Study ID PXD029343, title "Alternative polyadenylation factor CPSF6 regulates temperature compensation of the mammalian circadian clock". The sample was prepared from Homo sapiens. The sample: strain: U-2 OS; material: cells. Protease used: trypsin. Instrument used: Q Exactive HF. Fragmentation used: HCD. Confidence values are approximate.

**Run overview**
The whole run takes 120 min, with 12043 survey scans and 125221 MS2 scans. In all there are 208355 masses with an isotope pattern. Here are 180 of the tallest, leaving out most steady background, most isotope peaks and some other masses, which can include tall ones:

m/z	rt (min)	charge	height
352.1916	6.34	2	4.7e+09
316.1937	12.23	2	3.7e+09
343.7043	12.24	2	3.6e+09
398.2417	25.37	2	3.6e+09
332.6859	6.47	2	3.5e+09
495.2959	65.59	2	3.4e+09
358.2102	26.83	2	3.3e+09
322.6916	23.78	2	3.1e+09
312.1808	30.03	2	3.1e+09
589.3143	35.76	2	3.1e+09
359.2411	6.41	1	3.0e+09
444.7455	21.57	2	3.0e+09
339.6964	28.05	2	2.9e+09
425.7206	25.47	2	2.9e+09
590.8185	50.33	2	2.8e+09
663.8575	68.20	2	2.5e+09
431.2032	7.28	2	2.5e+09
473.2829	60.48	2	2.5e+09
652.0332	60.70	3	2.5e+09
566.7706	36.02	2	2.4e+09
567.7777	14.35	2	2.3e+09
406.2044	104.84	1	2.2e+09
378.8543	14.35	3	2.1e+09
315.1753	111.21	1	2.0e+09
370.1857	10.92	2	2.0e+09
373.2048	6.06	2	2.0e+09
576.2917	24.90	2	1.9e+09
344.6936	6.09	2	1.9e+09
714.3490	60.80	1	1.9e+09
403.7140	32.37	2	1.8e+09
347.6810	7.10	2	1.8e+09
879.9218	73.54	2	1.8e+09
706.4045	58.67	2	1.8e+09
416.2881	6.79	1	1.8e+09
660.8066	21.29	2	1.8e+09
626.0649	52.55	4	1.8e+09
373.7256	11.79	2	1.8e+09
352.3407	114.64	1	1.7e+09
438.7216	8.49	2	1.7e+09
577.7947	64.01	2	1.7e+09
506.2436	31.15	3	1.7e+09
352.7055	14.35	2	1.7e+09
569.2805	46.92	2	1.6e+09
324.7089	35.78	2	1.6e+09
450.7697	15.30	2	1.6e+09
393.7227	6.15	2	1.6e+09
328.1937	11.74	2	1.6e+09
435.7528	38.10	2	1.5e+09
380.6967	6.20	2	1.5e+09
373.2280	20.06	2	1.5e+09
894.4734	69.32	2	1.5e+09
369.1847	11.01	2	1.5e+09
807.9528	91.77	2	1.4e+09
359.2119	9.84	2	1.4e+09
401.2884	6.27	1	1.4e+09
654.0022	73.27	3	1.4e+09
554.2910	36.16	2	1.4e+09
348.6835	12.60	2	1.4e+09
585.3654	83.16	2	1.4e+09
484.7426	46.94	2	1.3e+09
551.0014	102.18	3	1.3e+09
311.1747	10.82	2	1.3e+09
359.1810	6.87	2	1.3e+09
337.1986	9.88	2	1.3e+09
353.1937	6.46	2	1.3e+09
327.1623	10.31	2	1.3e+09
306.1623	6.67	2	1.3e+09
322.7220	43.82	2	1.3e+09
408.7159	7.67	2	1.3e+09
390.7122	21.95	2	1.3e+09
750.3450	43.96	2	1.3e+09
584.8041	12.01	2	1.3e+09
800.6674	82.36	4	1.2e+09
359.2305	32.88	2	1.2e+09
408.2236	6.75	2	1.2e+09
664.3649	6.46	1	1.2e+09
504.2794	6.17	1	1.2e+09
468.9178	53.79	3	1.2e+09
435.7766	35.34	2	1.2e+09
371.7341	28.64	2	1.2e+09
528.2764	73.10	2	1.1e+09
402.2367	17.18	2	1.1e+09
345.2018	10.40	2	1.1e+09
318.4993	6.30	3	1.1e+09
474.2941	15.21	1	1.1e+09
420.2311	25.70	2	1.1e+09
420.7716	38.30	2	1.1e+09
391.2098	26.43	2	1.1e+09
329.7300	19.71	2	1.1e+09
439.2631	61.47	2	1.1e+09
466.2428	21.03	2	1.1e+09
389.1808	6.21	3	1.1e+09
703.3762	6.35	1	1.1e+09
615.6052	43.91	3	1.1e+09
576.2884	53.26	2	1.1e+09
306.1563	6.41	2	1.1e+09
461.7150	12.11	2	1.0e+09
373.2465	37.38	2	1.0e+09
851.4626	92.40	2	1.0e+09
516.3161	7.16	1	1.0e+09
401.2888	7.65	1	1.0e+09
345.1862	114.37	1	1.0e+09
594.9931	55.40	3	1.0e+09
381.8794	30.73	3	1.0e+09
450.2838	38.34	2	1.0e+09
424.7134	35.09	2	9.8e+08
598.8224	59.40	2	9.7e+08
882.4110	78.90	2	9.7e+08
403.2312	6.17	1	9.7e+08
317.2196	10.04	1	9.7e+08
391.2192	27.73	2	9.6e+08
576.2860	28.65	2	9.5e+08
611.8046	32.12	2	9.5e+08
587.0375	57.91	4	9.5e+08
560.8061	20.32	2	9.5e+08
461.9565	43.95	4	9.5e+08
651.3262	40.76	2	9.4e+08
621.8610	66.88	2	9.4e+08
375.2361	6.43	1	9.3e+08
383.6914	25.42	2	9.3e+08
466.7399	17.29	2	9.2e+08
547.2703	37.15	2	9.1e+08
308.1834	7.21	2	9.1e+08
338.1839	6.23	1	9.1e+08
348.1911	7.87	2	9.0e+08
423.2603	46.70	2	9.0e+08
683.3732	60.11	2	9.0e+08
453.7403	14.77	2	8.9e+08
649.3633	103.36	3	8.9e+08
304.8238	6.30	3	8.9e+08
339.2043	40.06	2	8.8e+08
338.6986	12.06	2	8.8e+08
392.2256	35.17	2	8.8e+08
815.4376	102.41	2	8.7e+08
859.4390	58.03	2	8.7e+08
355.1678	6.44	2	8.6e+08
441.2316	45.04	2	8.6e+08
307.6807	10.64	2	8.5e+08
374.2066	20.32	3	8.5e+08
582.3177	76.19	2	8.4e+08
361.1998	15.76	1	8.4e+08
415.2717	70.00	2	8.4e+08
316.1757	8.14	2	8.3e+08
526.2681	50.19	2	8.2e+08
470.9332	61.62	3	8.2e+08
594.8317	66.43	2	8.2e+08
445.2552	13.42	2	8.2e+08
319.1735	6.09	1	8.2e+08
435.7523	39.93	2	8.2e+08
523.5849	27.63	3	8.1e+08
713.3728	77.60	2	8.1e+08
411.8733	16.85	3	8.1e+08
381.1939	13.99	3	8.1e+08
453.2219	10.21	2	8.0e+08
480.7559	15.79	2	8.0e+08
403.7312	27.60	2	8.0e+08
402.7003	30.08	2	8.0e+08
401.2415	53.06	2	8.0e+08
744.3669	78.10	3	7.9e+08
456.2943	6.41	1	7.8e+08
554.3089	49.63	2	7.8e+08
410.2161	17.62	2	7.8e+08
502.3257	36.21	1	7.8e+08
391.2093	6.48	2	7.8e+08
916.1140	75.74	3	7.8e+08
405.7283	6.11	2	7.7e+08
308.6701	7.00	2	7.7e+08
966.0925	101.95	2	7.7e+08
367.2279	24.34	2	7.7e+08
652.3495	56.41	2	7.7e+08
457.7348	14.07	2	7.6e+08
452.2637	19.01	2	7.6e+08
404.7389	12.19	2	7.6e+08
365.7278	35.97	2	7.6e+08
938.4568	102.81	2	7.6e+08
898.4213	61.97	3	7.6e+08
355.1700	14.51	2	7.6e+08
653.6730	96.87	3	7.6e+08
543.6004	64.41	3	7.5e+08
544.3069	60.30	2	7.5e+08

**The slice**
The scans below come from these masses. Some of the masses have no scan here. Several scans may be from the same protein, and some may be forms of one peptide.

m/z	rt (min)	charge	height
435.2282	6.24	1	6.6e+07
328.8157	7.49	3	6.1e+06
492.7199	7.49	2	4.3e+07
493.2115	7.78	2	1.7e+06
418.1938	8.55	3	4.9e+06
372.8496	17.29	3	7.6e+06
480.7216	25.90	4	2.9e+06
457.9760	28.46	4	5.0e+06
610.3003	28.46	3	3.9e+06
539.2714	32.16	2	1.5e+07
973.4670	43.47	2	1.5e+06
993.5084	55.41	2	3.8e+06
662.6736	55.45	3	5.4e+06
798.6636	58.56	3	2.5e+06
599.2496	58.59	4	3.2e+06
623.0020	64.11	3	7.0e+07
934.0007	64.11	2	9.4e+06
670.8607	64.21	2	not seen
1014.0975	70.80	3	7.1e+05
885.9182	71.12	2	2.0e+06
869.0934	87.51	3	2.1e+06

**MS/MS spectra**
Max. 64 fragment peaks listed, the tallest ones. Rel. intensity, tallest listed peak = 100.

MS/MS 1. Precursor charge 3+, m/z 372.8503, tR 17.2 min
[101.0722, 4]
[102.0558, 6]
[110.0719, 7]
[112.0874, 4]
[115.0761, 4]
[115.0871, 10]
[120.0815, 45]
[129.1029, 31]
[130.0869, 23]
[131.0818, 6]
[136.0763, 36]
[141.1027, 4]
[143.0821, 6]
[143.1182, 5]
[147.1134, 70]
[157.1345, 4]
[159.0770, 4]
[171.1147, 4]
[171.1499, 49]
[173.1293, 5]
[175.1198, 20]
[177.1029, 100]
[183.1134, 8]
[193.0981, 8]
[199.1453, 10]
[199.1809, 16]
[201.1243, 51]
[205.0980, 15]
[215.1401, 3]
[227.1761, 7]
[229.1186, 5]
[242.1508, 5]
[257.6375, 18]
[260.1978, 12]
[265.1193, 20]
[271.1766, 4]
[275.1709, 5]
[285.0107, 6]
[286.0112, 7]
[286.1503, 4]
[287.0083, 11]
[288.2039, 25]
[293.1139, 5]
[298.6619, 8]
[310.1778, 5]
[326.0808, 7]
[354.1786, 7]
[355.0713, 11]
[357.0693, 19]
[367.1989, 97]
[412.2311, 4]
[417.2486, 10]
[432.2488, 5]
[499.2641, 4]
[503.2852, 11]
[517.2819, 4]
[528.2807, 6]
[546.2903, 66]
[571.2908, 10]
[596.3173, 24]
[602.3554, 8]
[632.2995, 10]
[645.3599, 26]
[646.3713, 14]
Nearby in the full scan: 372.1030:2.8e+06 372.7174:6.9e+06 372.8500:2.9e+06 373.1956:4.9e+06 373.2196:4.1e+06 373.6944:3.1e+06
Fragment ions:
- 147.1134: y1 +K
- 275.1709: y3 +GA
- 412.2311: y4 +H
- 499.2641: y5 +S
- 596.3173: y6 +P
- 298.6619: y6++
- 229.1186: b2 +DL
- 129.1029: y1-H2O
- 130.0869: y1-NH3
- 354.1786: y7-H2O++
- 201.1243: a2
- 102.0558: imm E
- 110.0719: imm H
- 136.0763: imm Y
Hits: {"DLYEPSHGAK": "firm"}

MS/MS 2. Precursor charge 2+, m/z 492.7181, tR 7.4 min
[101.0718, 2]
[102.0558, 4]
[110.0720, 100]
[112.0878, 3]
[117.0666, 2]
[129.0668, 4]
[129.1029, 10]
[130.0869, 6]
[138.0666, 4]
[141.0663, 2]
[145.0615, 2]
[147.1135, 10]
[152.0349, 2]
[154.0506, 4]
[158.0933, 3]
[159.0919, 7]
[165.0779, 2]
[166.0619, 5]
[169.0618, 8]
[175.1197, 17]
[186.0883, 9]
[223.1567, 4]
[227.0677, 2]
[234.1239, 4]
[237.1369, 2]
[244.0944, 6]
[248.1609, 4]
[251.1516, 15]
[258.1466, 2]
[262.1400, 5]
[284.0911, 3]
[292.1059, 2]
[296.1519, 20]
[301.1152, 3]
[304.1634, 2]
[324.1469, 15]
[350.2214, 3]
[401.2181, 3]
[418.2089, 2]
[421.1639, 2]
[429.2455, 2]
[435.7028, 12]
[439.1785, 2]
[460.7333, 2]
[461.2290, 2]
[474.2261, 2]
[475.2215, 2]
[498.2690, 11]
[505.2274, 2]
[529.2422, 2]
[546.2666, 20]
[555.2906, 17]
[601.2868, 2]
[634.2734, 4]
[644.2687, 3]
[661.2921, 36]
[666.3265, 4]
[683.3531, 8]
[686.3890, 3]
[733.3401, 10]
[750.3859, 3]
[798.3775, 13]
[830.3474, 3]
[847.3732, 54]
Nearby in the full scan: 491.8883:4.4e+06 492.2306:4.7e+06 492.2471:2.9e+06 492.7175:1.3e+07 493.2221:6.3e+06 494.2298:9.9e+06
Fragment ions:
- 175.1197: y1 +R
- 304.1634: y2 +E
- 418.2089: y3 +N
- 546.2666: y4 +Q
- 661.2921: y5 +D
- 847.3732: y6 +W
- 324.1469: b2 +HW
- 439.1785: b3 +D
- 158.0933: y1-NH3
- 529.2422: y4-NH3
- 644.2687: y5-NH3
- 830.3474: y6-NH3
- 421.1639: b3-H2O
- 296.1519: a2
- 244.0944: internal DQ
- 101.0718: imm Q
- 102.0558: imm E
- 110.0720: imm H
- 112.0878: imm R-NH3
- 159.0919: imm W
Hits: {"HWDQNER": "firm"}

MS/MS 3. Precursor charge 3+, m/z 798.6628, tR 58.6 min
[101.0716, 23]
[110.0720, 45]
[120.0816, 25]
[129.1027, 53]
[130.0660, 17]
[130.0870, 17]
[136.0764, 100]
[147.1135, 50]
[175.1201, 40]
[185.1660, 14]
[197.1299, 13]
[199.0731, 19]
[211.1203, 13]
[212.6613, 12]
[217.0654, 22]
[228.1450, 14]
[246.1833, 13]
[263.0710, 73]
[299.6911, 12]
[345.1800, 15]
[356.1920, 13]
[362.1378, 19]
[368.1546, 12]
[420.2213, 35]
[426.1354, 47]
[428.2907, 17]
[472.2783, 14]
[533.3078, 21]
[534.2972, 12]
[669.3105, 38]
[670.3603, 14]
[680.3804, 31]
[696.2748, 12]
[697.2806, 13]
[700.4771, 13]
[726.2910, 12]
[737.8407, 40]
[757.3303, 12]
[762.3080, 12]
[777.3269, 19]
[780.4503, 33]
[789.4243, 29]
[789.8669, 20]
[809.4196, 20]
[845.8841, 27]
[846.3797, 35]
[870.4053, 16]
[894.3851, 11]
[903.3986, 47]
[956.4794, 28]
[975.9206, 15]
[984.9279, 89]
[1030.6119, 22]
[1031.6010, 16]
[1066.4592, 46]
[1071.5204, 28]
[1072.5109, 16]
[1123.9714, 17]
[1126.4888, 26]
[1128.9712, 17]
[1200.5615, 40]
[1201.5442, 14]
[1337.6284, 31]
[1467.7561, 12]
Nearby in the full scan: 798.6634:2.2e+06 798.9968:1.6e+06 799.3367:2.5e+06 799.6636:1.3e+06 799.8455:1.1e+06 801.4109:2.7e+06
Fragment ions:
- 175.1201: y1 +R
- 420.2213: y4 +SGT
- 533.3078: y5 +I
- 680.3804: y6 +F
- 809.4196: y7 +E
- 956.4794: y8 +F
- 1071.5204: y9 +D
- 1200.5615: y10 +E
- 1337.6284: y11 +H
- 669.3105: y11++
- 737.8407: y12++ +H
- 845.8841: y14++ +SE
- 903.3986: y15++ +D
- 984.9279: y16++ +Y
- 1066.4592: y17++ +Y
- 1123.9714: y18++ +D
- 263.0710: b2 +M(+15.99)D
- 426.1354: b3 +Y
- 894.3851: y15-H2O++
- 975.9206: y16-H2O++
- 199.0731: b2-CH4SO
- 362.1378: b3-CH4SO
- 777.3269: parent-CH4SO+++
- 110.0720: imm H
- 120.0816: imm F
- 136.0764: imm Y
- 846.3797: y14++ M+1
Hits: {"M(+15.99)DYYDSEHHEDFEFISGTR": "firm"}

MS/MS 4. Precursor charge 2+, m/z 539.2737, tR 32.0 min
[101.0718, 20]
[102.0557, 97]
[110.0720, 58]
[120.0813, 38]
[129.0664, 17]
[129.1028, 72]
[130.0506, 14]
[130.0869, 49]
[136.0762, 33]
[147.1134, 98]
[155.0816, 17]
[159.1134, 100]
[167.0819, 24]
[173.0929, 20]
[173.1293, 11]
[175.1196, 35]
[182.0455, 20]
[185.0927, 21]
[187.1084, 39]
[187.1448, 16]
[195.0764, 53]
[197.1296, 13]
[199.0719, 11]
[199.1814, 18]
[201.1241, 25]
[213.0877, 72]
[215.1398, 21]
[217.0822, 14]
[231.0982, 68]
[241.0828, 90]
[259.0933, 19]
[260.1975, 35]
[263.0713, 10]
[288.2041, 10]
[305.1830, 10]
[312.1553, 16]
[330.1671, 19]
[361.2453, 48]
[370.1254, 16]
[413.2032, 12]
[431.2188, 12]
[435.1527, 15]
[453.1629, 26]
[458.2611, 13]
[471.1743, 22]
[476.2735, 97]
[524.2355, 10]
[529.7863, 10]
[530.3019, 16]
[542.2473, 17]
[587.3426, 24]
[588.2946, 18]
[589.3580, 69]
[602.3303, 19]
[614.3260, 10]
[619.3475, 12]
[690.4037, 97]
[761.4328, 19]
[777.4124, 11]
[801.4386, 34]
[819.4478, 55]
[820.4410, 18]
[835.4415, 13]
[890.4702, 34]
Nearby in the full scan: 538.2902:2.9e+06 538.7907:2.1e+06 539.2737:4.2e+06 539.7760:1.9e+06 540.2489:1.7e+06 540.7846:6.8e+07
Fragment ions:
- 147.1134: y1 +K
- 260.1975: y2 +I
- 361.2453: y3 +T
- 476.2735: y4 +D
- 589.3580: y5 +L
- 690.4037: y6 +T
- 819.4478: y7 +E
- 259.0933: b2 +EE
- 129.1028: y1-H2O
- 130.0869: y1-NH3
- 458.2611: y4-H2O
- 801.4386: y7-H2O
- 241.0828: b2-H2O
- 370.1254: b3-H2O
- 471.1743: b4-H2O
- 102.0557: a1
- 231.0982: a2
- 187.1448: internal TL-CO
- 197.1296: internal TL-H2O
- 199.0719: internal DT-H2O
- 215.1398: internal TL
- 217.0822: internal DT
- 312.1553: internal TLD-H2O
- 330.1671: internal TLD
Hits: {"EEETLDTIK": "firm"}

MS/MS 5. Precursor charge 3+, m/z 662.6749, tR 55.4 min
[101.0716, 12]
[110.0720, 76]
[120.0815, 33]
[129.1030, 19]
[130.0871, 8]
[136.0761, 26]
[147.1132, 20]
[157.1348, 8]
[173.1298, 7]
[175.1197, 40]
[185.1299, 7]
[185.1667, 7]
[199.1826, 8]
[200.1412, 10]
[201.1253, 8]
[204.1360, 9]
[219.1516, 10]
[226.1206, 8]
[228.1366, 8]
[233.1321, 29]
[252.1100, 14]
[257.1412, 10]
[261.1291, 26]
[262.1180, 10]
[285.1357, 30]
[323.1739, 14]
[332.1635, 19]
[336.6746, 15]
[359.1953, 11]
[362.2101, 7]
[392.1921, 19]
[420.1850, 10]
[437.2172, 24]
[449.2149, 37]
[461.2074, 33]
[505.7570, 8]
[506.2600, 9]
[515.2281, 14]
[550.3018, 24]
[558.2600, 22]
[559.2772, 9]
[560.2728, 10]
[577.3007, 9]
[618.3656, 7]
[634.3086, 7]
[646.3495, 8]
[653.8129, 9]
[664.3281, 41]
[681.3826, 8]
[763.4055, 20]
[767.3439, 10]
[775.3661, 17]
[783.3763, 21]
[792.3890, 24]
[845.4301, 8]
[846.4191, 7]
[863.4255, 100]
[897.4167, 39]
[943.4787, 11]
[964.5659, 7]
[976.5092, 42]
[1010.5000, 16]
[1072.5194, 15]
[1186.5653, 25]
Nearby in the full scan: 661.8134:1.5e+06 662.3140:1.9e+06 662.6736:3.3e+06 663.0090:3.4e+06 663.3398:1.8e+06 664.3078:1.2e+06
Fragment ions:
- 147.1132: y1 +K
- 204.1360: y2 +G
- 362.2101: y4 +GT
- 577.3007: y6 +QS
- 664.3281: y7 +S
- 792.3890: y8 +Q
- 863.4255: y9 +A
- 976.5092: y10 +I
- 763.4055: y15++
- 261.1291: b2 +M(+15.99)L
- 332.1635: b3 +A
- 461.2074: b4 +E
- 558.2600: b5 +P
- 783.3763: b7 +PQ
- 897.4167: b8 +N
- 1010.5000: b9 +L
- 129.1030: y1-H2O
- 130.0871: y1-NH3
- 560.2728: y6-NH3
- 775.3661: y8-NH3
- 233.1321: a2
- 157.1348: internal LA-CO
- 185.1299: internal LA
- 200.1412: internal NL-CO
- 226.1206: internal PQ
- 228.1366: internal NL
- 323.1739: internal PPQ
- 437.2172: internal PPQN
- 550.3018: internal PPQNL
- 101.0716: imm Q
Hits: {"M(+15.99)LAEPPQNLIAQSQSGTGK": "firm"}

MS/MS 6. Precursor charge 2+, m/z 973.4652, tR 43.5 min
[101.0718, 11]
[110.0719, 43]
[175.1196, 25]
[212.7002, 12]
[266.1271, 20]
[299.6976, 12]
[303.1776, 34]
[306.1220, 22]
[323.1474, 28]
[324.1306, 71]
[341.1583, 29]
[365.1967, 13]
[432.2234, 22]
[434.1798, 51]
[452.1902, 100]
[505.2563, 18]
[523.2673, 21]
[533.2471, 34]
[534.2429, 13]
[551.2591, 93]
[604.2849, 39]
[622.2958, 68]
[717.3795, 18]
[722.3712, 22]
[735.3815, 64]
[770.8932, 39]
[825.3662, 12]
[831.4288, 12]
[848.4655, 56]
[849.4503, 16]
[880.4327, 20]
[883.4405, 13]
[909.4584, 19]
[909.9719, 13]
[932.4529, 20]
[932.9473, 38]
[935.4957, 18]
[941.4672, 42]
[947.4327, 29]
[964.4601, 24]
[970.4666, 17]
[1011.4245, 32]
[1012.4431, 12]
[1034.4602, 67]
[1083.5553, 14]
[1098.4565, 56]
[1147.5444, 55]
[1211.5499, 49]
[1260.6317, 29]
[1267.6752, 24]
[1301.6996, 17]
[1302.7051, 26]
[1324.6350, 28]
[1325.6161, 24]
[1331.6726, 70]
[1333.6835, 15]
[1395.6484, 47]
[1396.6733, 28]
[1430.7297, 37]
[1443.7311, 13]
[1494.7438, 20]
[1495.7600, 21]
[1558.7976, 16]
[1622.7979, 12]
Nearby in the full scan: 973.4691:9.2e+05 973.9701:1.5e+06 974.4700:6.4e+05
Fragment ions:
- 175.1196: y1 +R
- 303.1776: y2 +Q
- 432.2234: y3 +E
- 825.3662: y6 +M(+15.99)M(+15.99)V
- 1011.4245: y8 +GE
- 1098.4565: y9 +S
- 1211.5499: y10 +L
- 1324.6350: y11 +L
- 1395.6484: y12 +A
- 1494.7438: y13 +V
- 1622.7979: y14 +Q
- 880.4327: y15++ +H
- 324.1306: b3 +EGH
- 452.1902: b4 +Q
- 551.2591: b5 +V
- 622.2958: b6 +A
- 735.3815: b7 +L
- 848.4655: b8 +L
- 935.4957: b9 +S
- 947.4327: y8-CH4SO
- 1034.4602: y9-CH4SO
- 1147.5444: y10-CH4SO
- 1260.6317: y11-CH4SO
- 1331.6726: y12-CH4SO
- 1430.7297: y13-CH4SO
- 1558.7976: y14-CH4SO
- 306.1220: b3-H2O
- 434.1798: b4-H2O
- 533.2471: b5-H2O
- 604.2849: b6-H2O
- 717.3795: b7-H2O
- 831.4288: b8-NH3
- 523.2673: a5
- 941.4672: parent-CH4SO++
- 964.4601: parent-H2O++
- 266.1271: internal HQ
- 323.1474: internal GHQ
- 365.1967: internal HQV
- 101.0718: imm Q
- 110.0719: imm H
- 1495.7600: y13 M+1
Hits: {"EGHQVALLSGEM(+15.99)M(+15.99)VEQR": "firm"}

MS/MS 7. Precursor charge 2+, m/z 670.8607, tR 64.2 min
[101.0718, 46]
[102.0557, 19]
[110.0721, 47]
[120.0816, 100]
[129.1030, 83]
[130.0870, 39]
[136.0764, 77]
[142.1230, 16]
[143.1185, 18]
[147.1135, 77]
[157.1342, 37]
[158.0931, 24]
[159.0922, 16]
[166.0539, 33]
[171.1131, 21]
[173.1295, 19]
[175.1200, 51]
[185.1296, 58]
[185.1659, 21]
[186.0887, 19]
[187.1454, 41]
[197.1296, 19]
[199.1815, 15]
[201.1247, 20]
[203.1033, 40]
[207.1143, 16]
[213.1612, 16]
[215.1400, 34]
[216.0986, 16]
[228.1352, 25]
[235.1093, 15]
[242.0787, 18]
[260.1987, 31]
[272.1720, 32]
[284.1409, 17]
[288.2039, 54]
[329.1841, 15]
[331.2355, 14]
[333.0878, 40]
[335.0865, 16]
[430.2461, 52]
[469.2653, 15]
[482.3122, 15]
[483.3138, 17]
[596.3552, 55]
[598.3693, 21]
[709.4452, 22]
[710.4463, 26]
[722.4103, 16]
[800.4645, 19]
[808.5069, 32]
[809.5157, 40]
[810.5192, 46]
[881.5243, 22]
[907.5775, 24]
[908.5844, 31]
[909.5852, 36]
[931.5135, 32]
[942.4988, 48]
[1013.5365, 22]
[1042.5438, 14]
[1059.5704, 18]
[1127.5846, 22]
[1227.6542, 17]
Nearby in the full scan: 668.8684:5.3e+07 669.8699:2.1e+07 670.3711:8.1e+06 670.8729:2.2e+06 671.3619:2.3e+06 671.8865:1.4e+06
Fragment ions:
- 147.1135: y1 +K
- 260.1987: y2 +L
- 800.4645: y9
- 469.2653: y10++ +H
- 129.1030: y1-H2O
- 130.0870: y1-NH3
- 101.0718: imm Q
- 110.0721: imm H
- 120.0816: imm F
Hits: {"AFQGHGAGNLAGLK": "fair"}

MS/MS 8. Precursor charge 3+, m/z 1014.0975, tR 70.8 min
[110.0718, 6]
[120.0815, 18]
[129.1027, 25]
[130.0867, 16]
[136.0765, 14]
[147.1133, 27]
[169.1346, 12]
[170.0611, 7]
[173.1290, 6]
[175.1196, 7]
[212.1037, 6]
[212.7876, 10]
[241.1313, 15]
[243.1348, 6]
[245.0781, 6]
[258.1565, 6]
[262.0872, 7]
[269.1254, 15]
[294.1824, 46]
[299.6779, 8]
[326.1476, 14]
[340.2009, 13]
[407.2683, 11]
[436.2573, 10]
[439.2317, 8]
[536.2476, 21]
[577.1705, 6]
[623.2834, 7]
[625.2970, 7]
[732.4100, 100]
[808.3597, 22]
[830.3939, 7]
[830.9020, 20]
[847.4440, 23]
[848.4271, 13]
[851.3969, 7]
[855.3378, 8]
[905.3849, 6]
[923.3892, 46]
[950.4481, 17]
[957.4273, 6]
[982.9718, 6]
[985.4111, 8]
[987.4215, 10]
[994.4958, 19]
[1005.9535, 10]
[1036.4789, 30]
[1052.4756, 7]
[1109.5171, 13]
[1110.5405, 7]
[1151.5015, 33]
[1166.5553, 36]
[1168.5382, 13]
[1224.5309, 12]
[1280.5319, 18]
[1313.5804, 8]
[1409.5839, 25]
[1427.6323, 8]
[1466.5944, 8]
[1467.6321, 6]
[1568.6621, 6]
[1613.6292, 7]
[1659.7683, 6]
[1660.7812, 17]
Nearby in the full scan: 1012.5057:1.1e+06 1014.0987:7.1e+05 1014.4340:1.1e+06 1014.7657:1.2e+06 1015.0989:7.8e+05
Fragment ions:
- 147.1133: y1 +K
- 294.1824: y2 +F
- 407.2683: y3 +I
- 732.4100: y6 +PNN
- 847.4440: y7 +D
- 994.4958: y8 +F
- 1109.5171: y9 +D
- 1166.5553: y10 +G
- 1313.5804: y11 +M(+15.99)
- 1427.6323: y12 +N
- 258.1565: b2 +TR
- 536.2476: b4 +YD
- 623.2834: b5 +S
- 808.3597: b7 +GQ
- 923.3892: b8 +D
- 1036.4789: b9 +L
- 1151.5015: b10 +D
- 1280.5319: b11 +E
- 1409.5839: b12 +E
- 1466.5944: b13 +G
- 1613.6292: b14 +M(+15.99)
- 129.1027: y1-H2O
- 130.0867: y1-NH3
- 830.3939: y7-NH3
- 241.1313: b2-NH3
- 905.3849: b8-H2O
- 855.3378: b15-H2O++
- 212.1037: internal PN
- 245.0781: internal DE
- 262.0872: internal M(+15.99)N
- 326.1476: internal PNN
- 439.2317: internal PNNI
- 120.0815: imm F
- 136.0765: imm Y
Hits: {"TRYDSGQDLDEEGM(+15.99)NM(+15.99)GDFDPNNIFK": "firm"}

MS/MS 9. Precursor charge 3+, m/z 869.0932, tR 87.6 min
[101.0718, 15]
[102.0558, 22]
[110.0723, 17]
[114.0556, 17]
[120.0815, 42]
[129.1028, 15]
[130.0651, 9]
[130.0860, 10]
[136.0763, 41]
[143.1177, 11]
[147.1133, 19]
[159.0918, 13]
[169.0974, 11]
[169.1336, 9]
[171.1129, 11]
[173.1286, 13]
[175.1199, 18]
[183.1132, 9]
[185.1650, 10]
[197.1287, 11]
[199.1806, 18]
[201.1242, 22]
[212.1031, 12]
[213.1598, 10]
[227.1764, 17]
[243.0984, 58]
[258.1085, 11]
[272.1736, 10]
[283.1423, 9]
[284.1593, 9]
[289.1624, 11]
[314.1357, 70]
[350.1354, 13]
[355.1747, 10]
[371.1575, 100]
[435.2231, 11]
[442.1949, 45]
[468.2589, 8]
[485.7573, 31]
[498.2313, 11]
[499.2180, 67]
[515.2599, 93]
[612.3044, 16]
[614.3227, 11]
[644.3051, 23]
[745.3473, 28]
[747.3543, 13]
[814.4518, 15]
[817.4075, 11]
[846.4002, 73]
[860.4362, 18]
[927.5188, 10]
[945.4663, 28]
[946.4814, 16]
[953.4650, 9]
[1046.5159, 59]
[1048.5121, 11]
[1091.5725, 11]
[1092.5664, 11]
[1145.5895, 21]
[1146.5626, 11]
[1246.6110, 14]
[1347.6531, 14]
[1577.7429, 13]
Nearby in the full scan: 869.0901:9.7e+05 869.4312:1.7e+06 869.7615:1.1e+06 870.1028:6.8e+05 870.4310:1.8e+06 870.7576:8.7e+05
Fragment ions:
- 175.1199: y1 +R
- 289.1624: y2 +N
- 515.2599: y4 +PE
- 644.3051: y5 +E
- 745.3473: y6 +T
- 846.4002: y7 +T
- 945.4663: y8 +V
- 1046.5159: y9 +T
- 1145.5895: y10 +V
- 1146.5626: y22++
- 114.0556: b1 +(+42.01)-A
- 243.0984: b2 +E
- 314.1357: b3 +A
- 371.1575: b4 +G
- 442.1949: b5 +A
- 499.2180: b6 +G
- 612.3044: b7 +L
- 498.2313: y4-NH3
- 143.1177: internal GL-CO
- 171.1129: internal GL
- 173.1286: internal LS-CO
- 183.1132: internal LS-H2O
- 201.1242: internal LS
- 258.1085: internal EAG
- 102.0558: imm E
Hits: {"(+42.01)-AEAGAGLSETVTETTVTVTTEPENR": "firm"}

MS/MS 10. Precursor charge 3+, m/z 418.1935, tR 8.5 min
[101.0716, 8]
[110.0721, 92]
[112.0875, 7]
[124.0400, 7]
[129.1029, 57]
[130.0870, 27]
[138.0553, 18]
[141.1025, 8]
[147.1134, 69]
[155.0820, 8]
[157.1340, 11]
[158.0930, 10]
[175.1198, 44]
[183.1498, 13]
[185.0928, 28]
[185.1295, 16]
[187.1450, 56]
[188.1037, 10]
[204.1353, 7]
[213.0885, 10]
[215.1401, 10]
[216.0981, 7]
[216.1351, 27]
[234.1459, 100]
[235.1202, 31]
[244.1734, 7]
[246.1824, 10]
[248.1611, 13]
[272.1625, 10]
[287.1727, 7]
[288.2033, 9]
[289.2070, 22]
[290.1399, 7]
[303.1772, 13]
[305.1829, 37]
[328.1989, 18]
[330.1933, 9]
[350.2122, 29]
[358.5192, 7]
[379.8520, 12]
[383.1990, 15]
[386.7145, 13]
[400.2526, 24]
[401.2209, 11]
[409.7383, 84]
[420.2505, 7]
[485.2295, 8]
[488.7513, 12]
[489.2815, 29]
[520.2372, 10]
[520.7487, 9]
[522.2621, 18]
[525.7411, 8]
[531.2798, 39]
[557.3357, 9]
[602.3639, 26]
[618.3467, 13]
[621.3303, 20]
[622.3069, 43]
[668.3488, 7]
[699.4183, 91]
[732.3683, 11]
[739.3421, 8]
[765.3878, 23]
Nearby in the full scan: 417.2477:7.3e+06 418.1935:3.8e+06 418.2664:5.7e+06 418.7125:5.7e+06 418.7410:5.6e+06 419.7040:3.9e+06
Fragment ions:
- 147.1134: y1 +K
- 204.1353: y2 +G
- 305.1829: y3 +T
- 531.2798: y5 +PE
- 765.3878: y7 +PH
- 383.1990: y7++
- 485.2295: y9++ +GM(+15.99)
- 520.7487: y10++ +A
- 379.8520: y11+++ +P
- 213.0885: b2 +DP
- 129.1029: y1-H2O
- 130.0870: y1-NH3
- 287.1727: y3-H2O
- 488.7513: y10-CH4SO++
- 185.0928: a2
- 110.0721: imm H
Hits: {"DPAGM(+15.99)PHPETGK": "firm"}

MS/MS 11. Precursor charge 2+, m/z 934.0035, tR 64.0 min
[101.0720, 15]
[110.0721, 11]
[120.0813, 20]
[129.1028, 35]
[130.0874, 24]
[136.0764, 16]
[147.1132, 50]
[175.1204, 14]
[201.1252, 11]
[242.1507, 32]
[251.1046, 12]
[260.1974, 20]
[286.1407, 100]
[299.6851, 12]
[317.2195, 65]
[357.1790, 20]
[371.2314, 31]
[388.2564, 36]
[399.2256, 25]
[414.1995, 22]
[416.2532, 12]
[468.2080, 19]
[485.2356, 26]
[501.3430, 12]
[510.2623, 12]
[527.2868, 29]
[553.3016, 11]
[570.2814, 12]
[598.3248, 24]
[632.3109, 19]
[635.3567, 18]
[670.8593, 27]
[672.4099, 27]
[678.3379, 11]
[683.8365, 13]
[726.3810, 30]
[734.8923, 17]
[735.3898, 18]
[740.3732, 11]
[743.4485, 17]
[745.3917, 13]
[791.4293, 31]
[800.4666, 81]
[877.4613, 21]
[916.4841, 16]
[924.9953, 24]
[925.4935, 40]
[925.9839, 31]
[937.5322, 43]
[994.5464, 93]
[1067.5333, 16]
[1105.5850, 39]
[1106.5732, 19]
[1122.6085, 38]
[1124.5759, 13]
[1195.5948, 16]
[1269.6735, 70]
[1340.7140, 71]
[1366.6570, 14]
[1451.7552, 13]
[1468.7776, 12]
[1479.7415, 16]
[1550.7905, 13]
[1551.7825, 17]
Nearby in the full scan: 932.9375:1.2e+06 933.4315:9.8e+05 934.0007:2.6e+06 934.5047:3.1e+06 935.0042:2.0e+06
Fragment ions:
- 147.1132: y1 +K
- 260.1974: y2 +L
- 317.2195: y3 +G
- 388.2564: y4 +A
- 501.3430: y5 +L
- 672.4099: y7 +GN
- 743.4485: y8 +A
- 800.4666: y9 +G
- 937.5322: y10 +H
- 994.5464: y11 +G
- 1122.6085: y12 +Q
- 1269.6735: y13 +F
- 1340.7140: y14 +A
- 670.8593: y14++
- 1468.7776: y15 +Q
- 734.8923: y15++
- 791.4293: y16++ +L
- 877.4613: y18++ +GD
- 286.1407: b3 +IGD
- 399.2256: b4 +L
- 527.2868: b5 +Q
- 598.3248: b6 +A
- 745.3917: b7 +F
- 1067.5333: b10 +QGH
- 1195.5948: b12 +GA
- 1366.6570: b14 +GN
- 683.8365: b14++
- 1479.7415: b15 +L
- 740.3732: b15++
- 1550.7905: b16 +A
- 129.1028: y1-H2O
- 130.0874: y1-NH3
- 371.2314: y4-NH3
- 1105.5850: y12-NH3
- 553.3016: y12-NH3++
- 1451.7552: y15-NH3
- 726.3810: y15-NH3++
- 510.2623: b5-NH3
- 924.9953: parent-H2O++
- 925.4935: parent-NH3++
- 242.1507: internal LQ
- 357.1790: internal DLQ
- 414.1995: internal GDLQ
- 101.0720: imm Q
- 110.0721: imm H
- 120.0813: imm F
- 735.3898: y15++ M+1
- 1551.7825: b16 M+1
Hits: {"IGDLQAFQGHGAGNLAGLK": "firm"}

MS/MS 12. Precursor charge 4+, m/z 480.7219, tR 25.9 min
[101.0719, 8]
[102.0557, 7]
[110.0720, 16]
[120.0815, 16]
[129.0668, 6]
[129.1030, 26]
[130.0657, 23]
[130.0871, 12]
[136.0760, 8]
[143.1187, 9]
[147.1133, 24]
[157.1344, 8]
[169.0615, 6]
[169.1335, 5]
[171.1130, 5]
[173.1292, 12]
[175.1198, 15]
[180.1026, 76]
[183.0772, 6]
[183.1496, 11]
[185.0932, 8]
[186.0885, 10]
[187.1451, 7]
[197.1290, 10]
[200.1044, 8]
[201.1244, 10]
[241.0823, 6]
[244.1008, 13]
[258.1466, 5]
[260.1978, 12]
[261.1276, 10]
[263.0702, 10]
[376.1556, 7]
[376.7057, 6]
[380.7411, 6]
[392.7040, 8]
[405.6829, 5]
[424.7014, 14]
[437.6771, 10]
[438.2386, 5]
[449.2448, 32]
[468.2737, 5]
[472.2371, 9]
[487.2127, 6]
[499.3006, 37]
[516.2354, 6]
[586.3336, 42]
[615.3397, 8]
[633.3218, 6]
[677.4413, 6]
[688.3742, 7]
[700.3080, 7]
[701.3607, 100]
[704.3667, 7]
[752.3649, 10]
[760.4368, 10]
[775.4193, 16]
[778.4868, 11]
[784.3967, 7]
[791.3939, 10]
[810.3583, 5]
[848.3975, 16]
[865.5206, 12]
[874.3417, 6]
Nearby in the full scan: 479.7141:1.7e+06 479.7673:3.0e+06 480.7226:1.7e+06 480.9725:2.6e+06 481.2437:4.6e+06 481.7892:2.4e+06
Fragment ions:
- 175.1198: y1 +R
- 516.2354: y4 +HM(+15.99)G
- 874.3417: y7 +DNE
- 437.6771: y7++
- 487.2127: y8++ +V
- 102.0557: imm E
- 110.0720: imm H
Hits: {"KVEWTSDTVDNEHM(+15.99)GR": "good"}

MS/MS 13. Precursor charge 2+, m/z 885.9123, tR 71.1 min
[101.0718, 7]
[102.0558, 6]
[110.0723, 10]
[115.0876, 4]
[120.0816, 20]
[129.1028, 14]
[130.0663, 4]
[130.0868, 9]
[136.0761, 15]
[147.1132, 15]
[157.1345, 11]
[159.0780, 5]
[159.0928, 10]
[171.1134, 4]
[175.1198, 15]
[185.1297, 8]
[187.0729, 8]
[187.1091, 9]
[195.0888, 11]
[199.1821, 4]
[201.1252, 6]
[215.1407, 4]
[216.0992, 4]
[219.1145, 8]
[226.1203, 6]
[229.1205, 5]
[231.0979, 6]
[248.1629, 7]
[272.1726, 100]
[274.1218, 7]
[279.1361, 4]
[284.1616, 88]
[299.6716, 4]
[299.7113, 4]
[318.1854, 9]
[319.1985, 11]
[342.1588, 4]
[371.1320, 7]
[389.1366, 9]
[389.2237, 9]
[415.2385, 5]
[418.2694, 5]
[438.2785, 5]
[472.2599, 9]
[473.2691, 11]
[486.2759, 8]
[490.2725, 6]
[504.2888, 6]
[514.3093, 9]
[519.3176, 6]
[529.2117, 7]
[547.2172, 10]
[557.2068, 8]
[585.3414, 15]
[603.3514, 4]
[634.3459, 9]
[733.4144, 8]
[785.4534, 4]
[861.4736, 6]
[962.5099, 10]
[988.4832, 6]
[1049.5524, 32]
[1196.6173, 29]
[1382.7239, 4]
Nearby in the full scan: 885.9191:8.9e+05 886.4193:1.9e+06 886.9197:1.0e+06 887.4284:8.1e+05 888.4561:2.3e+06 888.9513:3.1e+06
Fragment ions:
- 147.1132: y1 +K
- 248.1629: y2 +T
- 319.1985: y3 +A
- 418.2694: y4 +V
- 519.3176: y5 +T
- 634.3459: y6 +D
- 733.4144: y7 +V
- 861.4736: y8 +Q
- 962.5099: y9 +T
- 1049.5524: y10 +S
- 1196.6173: y11 +F
- 1382.7239: y12 +W
- 187.0729: b2 +GE
- 389.1366: b4 +N(+0.98)S
- 129.1028: y1-H2O
- 130.0868: y1-NH3
- 557.2068: b5-H2O
- 159.0780: a2
- 101.0718: imm Q
- 102.0558: imm E
- 120.0816: imm F
- 159.0928: imm W
Hits: {"GEN(+0.98)SWFSTQVDTVATK": "firm"}

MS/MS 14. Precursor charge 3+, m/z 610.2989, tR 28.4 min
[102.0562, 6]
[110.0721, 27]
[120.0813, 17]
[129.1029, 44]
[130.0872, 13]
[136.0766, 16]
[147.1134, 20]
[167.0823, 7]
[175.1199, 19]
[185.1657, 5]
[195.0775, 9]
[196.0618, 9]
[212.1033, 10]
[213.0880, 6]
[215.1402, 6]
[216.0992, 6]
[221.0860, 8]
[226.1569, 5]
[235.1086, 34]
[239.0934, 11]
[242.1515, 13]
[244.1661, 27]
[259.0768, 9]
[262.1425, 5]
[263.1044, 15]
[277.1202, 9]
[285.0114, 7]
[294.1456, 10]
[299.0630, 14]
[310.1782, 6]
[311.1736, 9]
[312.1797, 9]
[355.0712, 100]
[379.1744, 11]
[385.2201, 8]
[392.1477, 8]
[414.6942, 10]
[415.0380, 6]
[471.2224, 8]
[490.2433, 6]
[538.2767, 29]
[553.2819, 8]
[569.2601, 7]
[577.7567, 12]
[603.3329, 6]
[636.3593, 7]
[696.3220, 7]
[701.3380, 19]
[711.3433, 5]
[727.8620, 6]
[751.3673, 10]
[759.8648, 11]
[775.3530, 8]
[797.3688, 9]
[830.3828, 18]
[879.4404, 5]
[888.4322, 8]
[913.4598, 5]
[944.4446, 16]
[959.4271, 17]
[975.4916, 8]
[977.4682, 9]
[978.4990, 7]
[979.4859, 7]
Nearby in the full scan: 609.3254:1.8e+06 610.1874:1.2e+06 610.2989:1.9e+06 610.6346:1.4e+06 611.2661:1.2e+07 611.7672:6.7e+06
Fragment ions:
- 147.1134: y1 +K
- 385.2201: y3 +TH
- 775.3530: y6 +M(+15.99)QD
- 888.4322: y7 +L
- 759.8648: y13++
- 212.1033: b2 +NP
- 311.1736: b3 +V
- 379.1744: b7++
- 414.6942: b8++ +A
- 129.1029: y1-H2O
- 130.0872: y1-NH3
- 711.3433: y6-CH4SO
- 727.8620: y13-CH4SO++
- 195.0775: b2-NH3
- 294.1456: b3-NH3
- 110.0721: imm H
Hits: {"NPVHN(+0.98)GHALLM(+15.99)QDTHK": "good"}

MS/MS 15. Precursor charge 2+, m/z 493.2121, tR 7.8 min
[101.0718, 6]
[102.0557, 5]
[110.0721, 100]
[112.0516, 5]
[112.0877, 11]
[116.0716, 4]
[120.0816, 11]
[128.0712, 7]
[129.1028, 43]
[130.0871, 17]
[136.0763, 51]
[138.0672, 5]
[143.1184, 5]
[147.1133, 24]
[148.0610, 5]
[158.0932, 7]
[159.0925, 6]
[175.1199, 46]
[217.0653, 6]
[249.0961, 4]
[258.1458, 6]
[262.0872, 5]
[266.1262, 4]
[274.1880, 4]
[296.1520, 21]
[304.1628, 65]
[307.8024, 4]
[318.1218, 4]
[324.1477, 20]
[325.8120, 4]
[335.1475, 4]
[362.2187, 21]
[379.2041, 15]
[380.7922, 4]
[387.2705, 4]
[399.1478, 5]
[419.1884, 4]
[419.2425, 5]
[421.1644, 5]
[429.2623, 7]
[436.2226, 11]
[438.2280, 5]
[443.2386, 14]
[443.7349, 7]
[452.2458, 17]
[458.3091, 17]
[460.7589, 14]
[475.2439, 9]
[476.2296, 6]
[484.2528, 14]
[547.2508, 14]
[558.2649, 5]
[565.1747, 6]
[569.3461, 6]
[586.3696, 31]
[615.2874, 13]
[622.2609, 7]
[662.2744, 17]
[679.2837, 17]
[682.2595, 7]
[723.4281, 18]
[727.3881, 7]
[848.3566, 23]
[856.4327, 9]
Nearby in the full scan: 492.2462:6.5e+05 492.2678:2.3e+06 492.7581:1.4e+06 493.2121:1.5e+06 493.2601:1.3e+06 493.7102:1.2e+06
Compared with scan 2, the neutral mass is about 0.99 Da heavier. Recurring here: that scan's b2, y1 and y2. Shifted by that mass: that scan's y3 to 419.1884, y4 to 547.2508, y5 to 662.2744, y6 to 848.3566.
Fragment ions:
- 175.1199: y1 +R
- 304.1628: y2 +E
- 419.1884: y3 +N(+0.98)
- 547.2508: y4 +Q
- 662.2744: y5 +D
- 848.3566: y6 +W
- 324.1477: b2 +HW
- 682.2595: b5 +DQN(+0.98)
- 158.0932: y1-NH3
- 421.1644: b3-H2O
- 296.1520: a2
- 101.0718: imm Q
- 102.0557: imm E
- 110.0721: imm H
- 112.0877: imm R-NH3
- 159.0925: imm W
Hits: {"HWDQN(+0.98)ER": "firm"}

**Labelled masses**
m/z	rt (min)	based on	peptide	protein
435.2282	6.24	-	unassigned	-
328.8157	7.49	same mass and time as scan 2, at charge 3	HWDQNER	SLC3A2
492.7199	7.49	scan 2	HWDQNER	SLC3A2
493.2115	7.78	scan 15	HWDQN(+0.98)ER	SLC3A2
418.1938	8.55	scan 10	DPAGM(+15.99)PHPETGK	PAPSS1
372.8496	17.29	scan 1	DLYEPSHGAK	PAPSS1
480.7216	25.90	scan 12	KVEWTSDTVDNEHM(+15.99)GR	PPP1R11
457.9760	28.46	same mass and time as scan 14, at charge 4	NPVHN(+0.98)GHALLM(+15.99)QDTHK	PAPSS1
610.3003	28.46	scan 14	NPVHN(+0.98)GHALLM(+15.99)QDTHK	PAPSS1
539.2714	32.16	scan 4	EEETLDTIK	DDX19A (or a close relative)
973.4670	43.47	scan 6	EGHQVALLSGEM(+15.99)M(+15.99)VEQR	DDX19A (or a close relative)
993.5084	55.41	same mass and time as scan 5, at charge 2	M(+15.99)LAEPPQNLIAQSQSGTGK	DDX19A (or a close relative)
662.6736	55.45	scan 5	M(+15.99)LAEPPQNLIAQSQSGTGK	DDX19A (or a close relative)
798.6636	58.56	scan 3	M(+15.99)DYYDSEHHEDFEFISGTR	PAPSS1
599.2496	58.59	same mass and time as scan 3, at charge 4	M(+15.99)DYYDSEHHEDFEFISGTR	PAPSS1
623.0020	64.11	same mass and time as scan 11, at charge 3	IGDLQAFQGHGAGNLAGLK	SLC3A2
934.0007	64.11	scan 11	IGDLQAFQGHGAGNLAGLK	SLC3A2
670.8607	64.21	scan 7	AFQGHGAGNLAGLK (uncertain)	SLC3A2, if the peptide is right
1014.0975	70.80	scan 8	TRYDSGQDLDEEGM(+15.99)NM(+15.99)GDFDPNNIFK	DNAJC7
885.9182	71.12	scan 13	GEN(+0.98)SWFSTQVDTVATK	SLC3A2
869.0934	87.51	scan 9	(+42.01)-AEAGAGLSETVTETTVTVTTEPENR	PPP1R11

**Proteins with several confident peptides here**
- Scans 1, 3, 10 and 14: 4 peptides of Bifunctional 3'-phosphoadenosine 5'-phosphosulfate synthase 1 (PAPSS1, O43252). These scans cover residues 422-437, 523-544 and 572-590 of its 624 residues.
- Scans 2, 11, 13 and 15: 3 peptides of Amino acid transporter heavy chain SLC3A2 (SLC3A2, P08195). These scans cover residues 227-245, 314-329 and 556-562 of its 630 residues. Scan 7 may belong here too.
- Scans 4, 5 and 6: 3 peptides of ATP-dependent RNA helicase DDX19A (DDX19A, Q9NUU7). These scans cover residues 125-143, 299-307 and 355-371 of its 478 residues. Each could also come from a close relative.
- Scans 9 and 12: 2 peptides of E3 ubiquitin-protein ligase PPP1R11 (PPP1R11, O60927). These scans cover residues 2-26 and 40-55 of its 126 residues.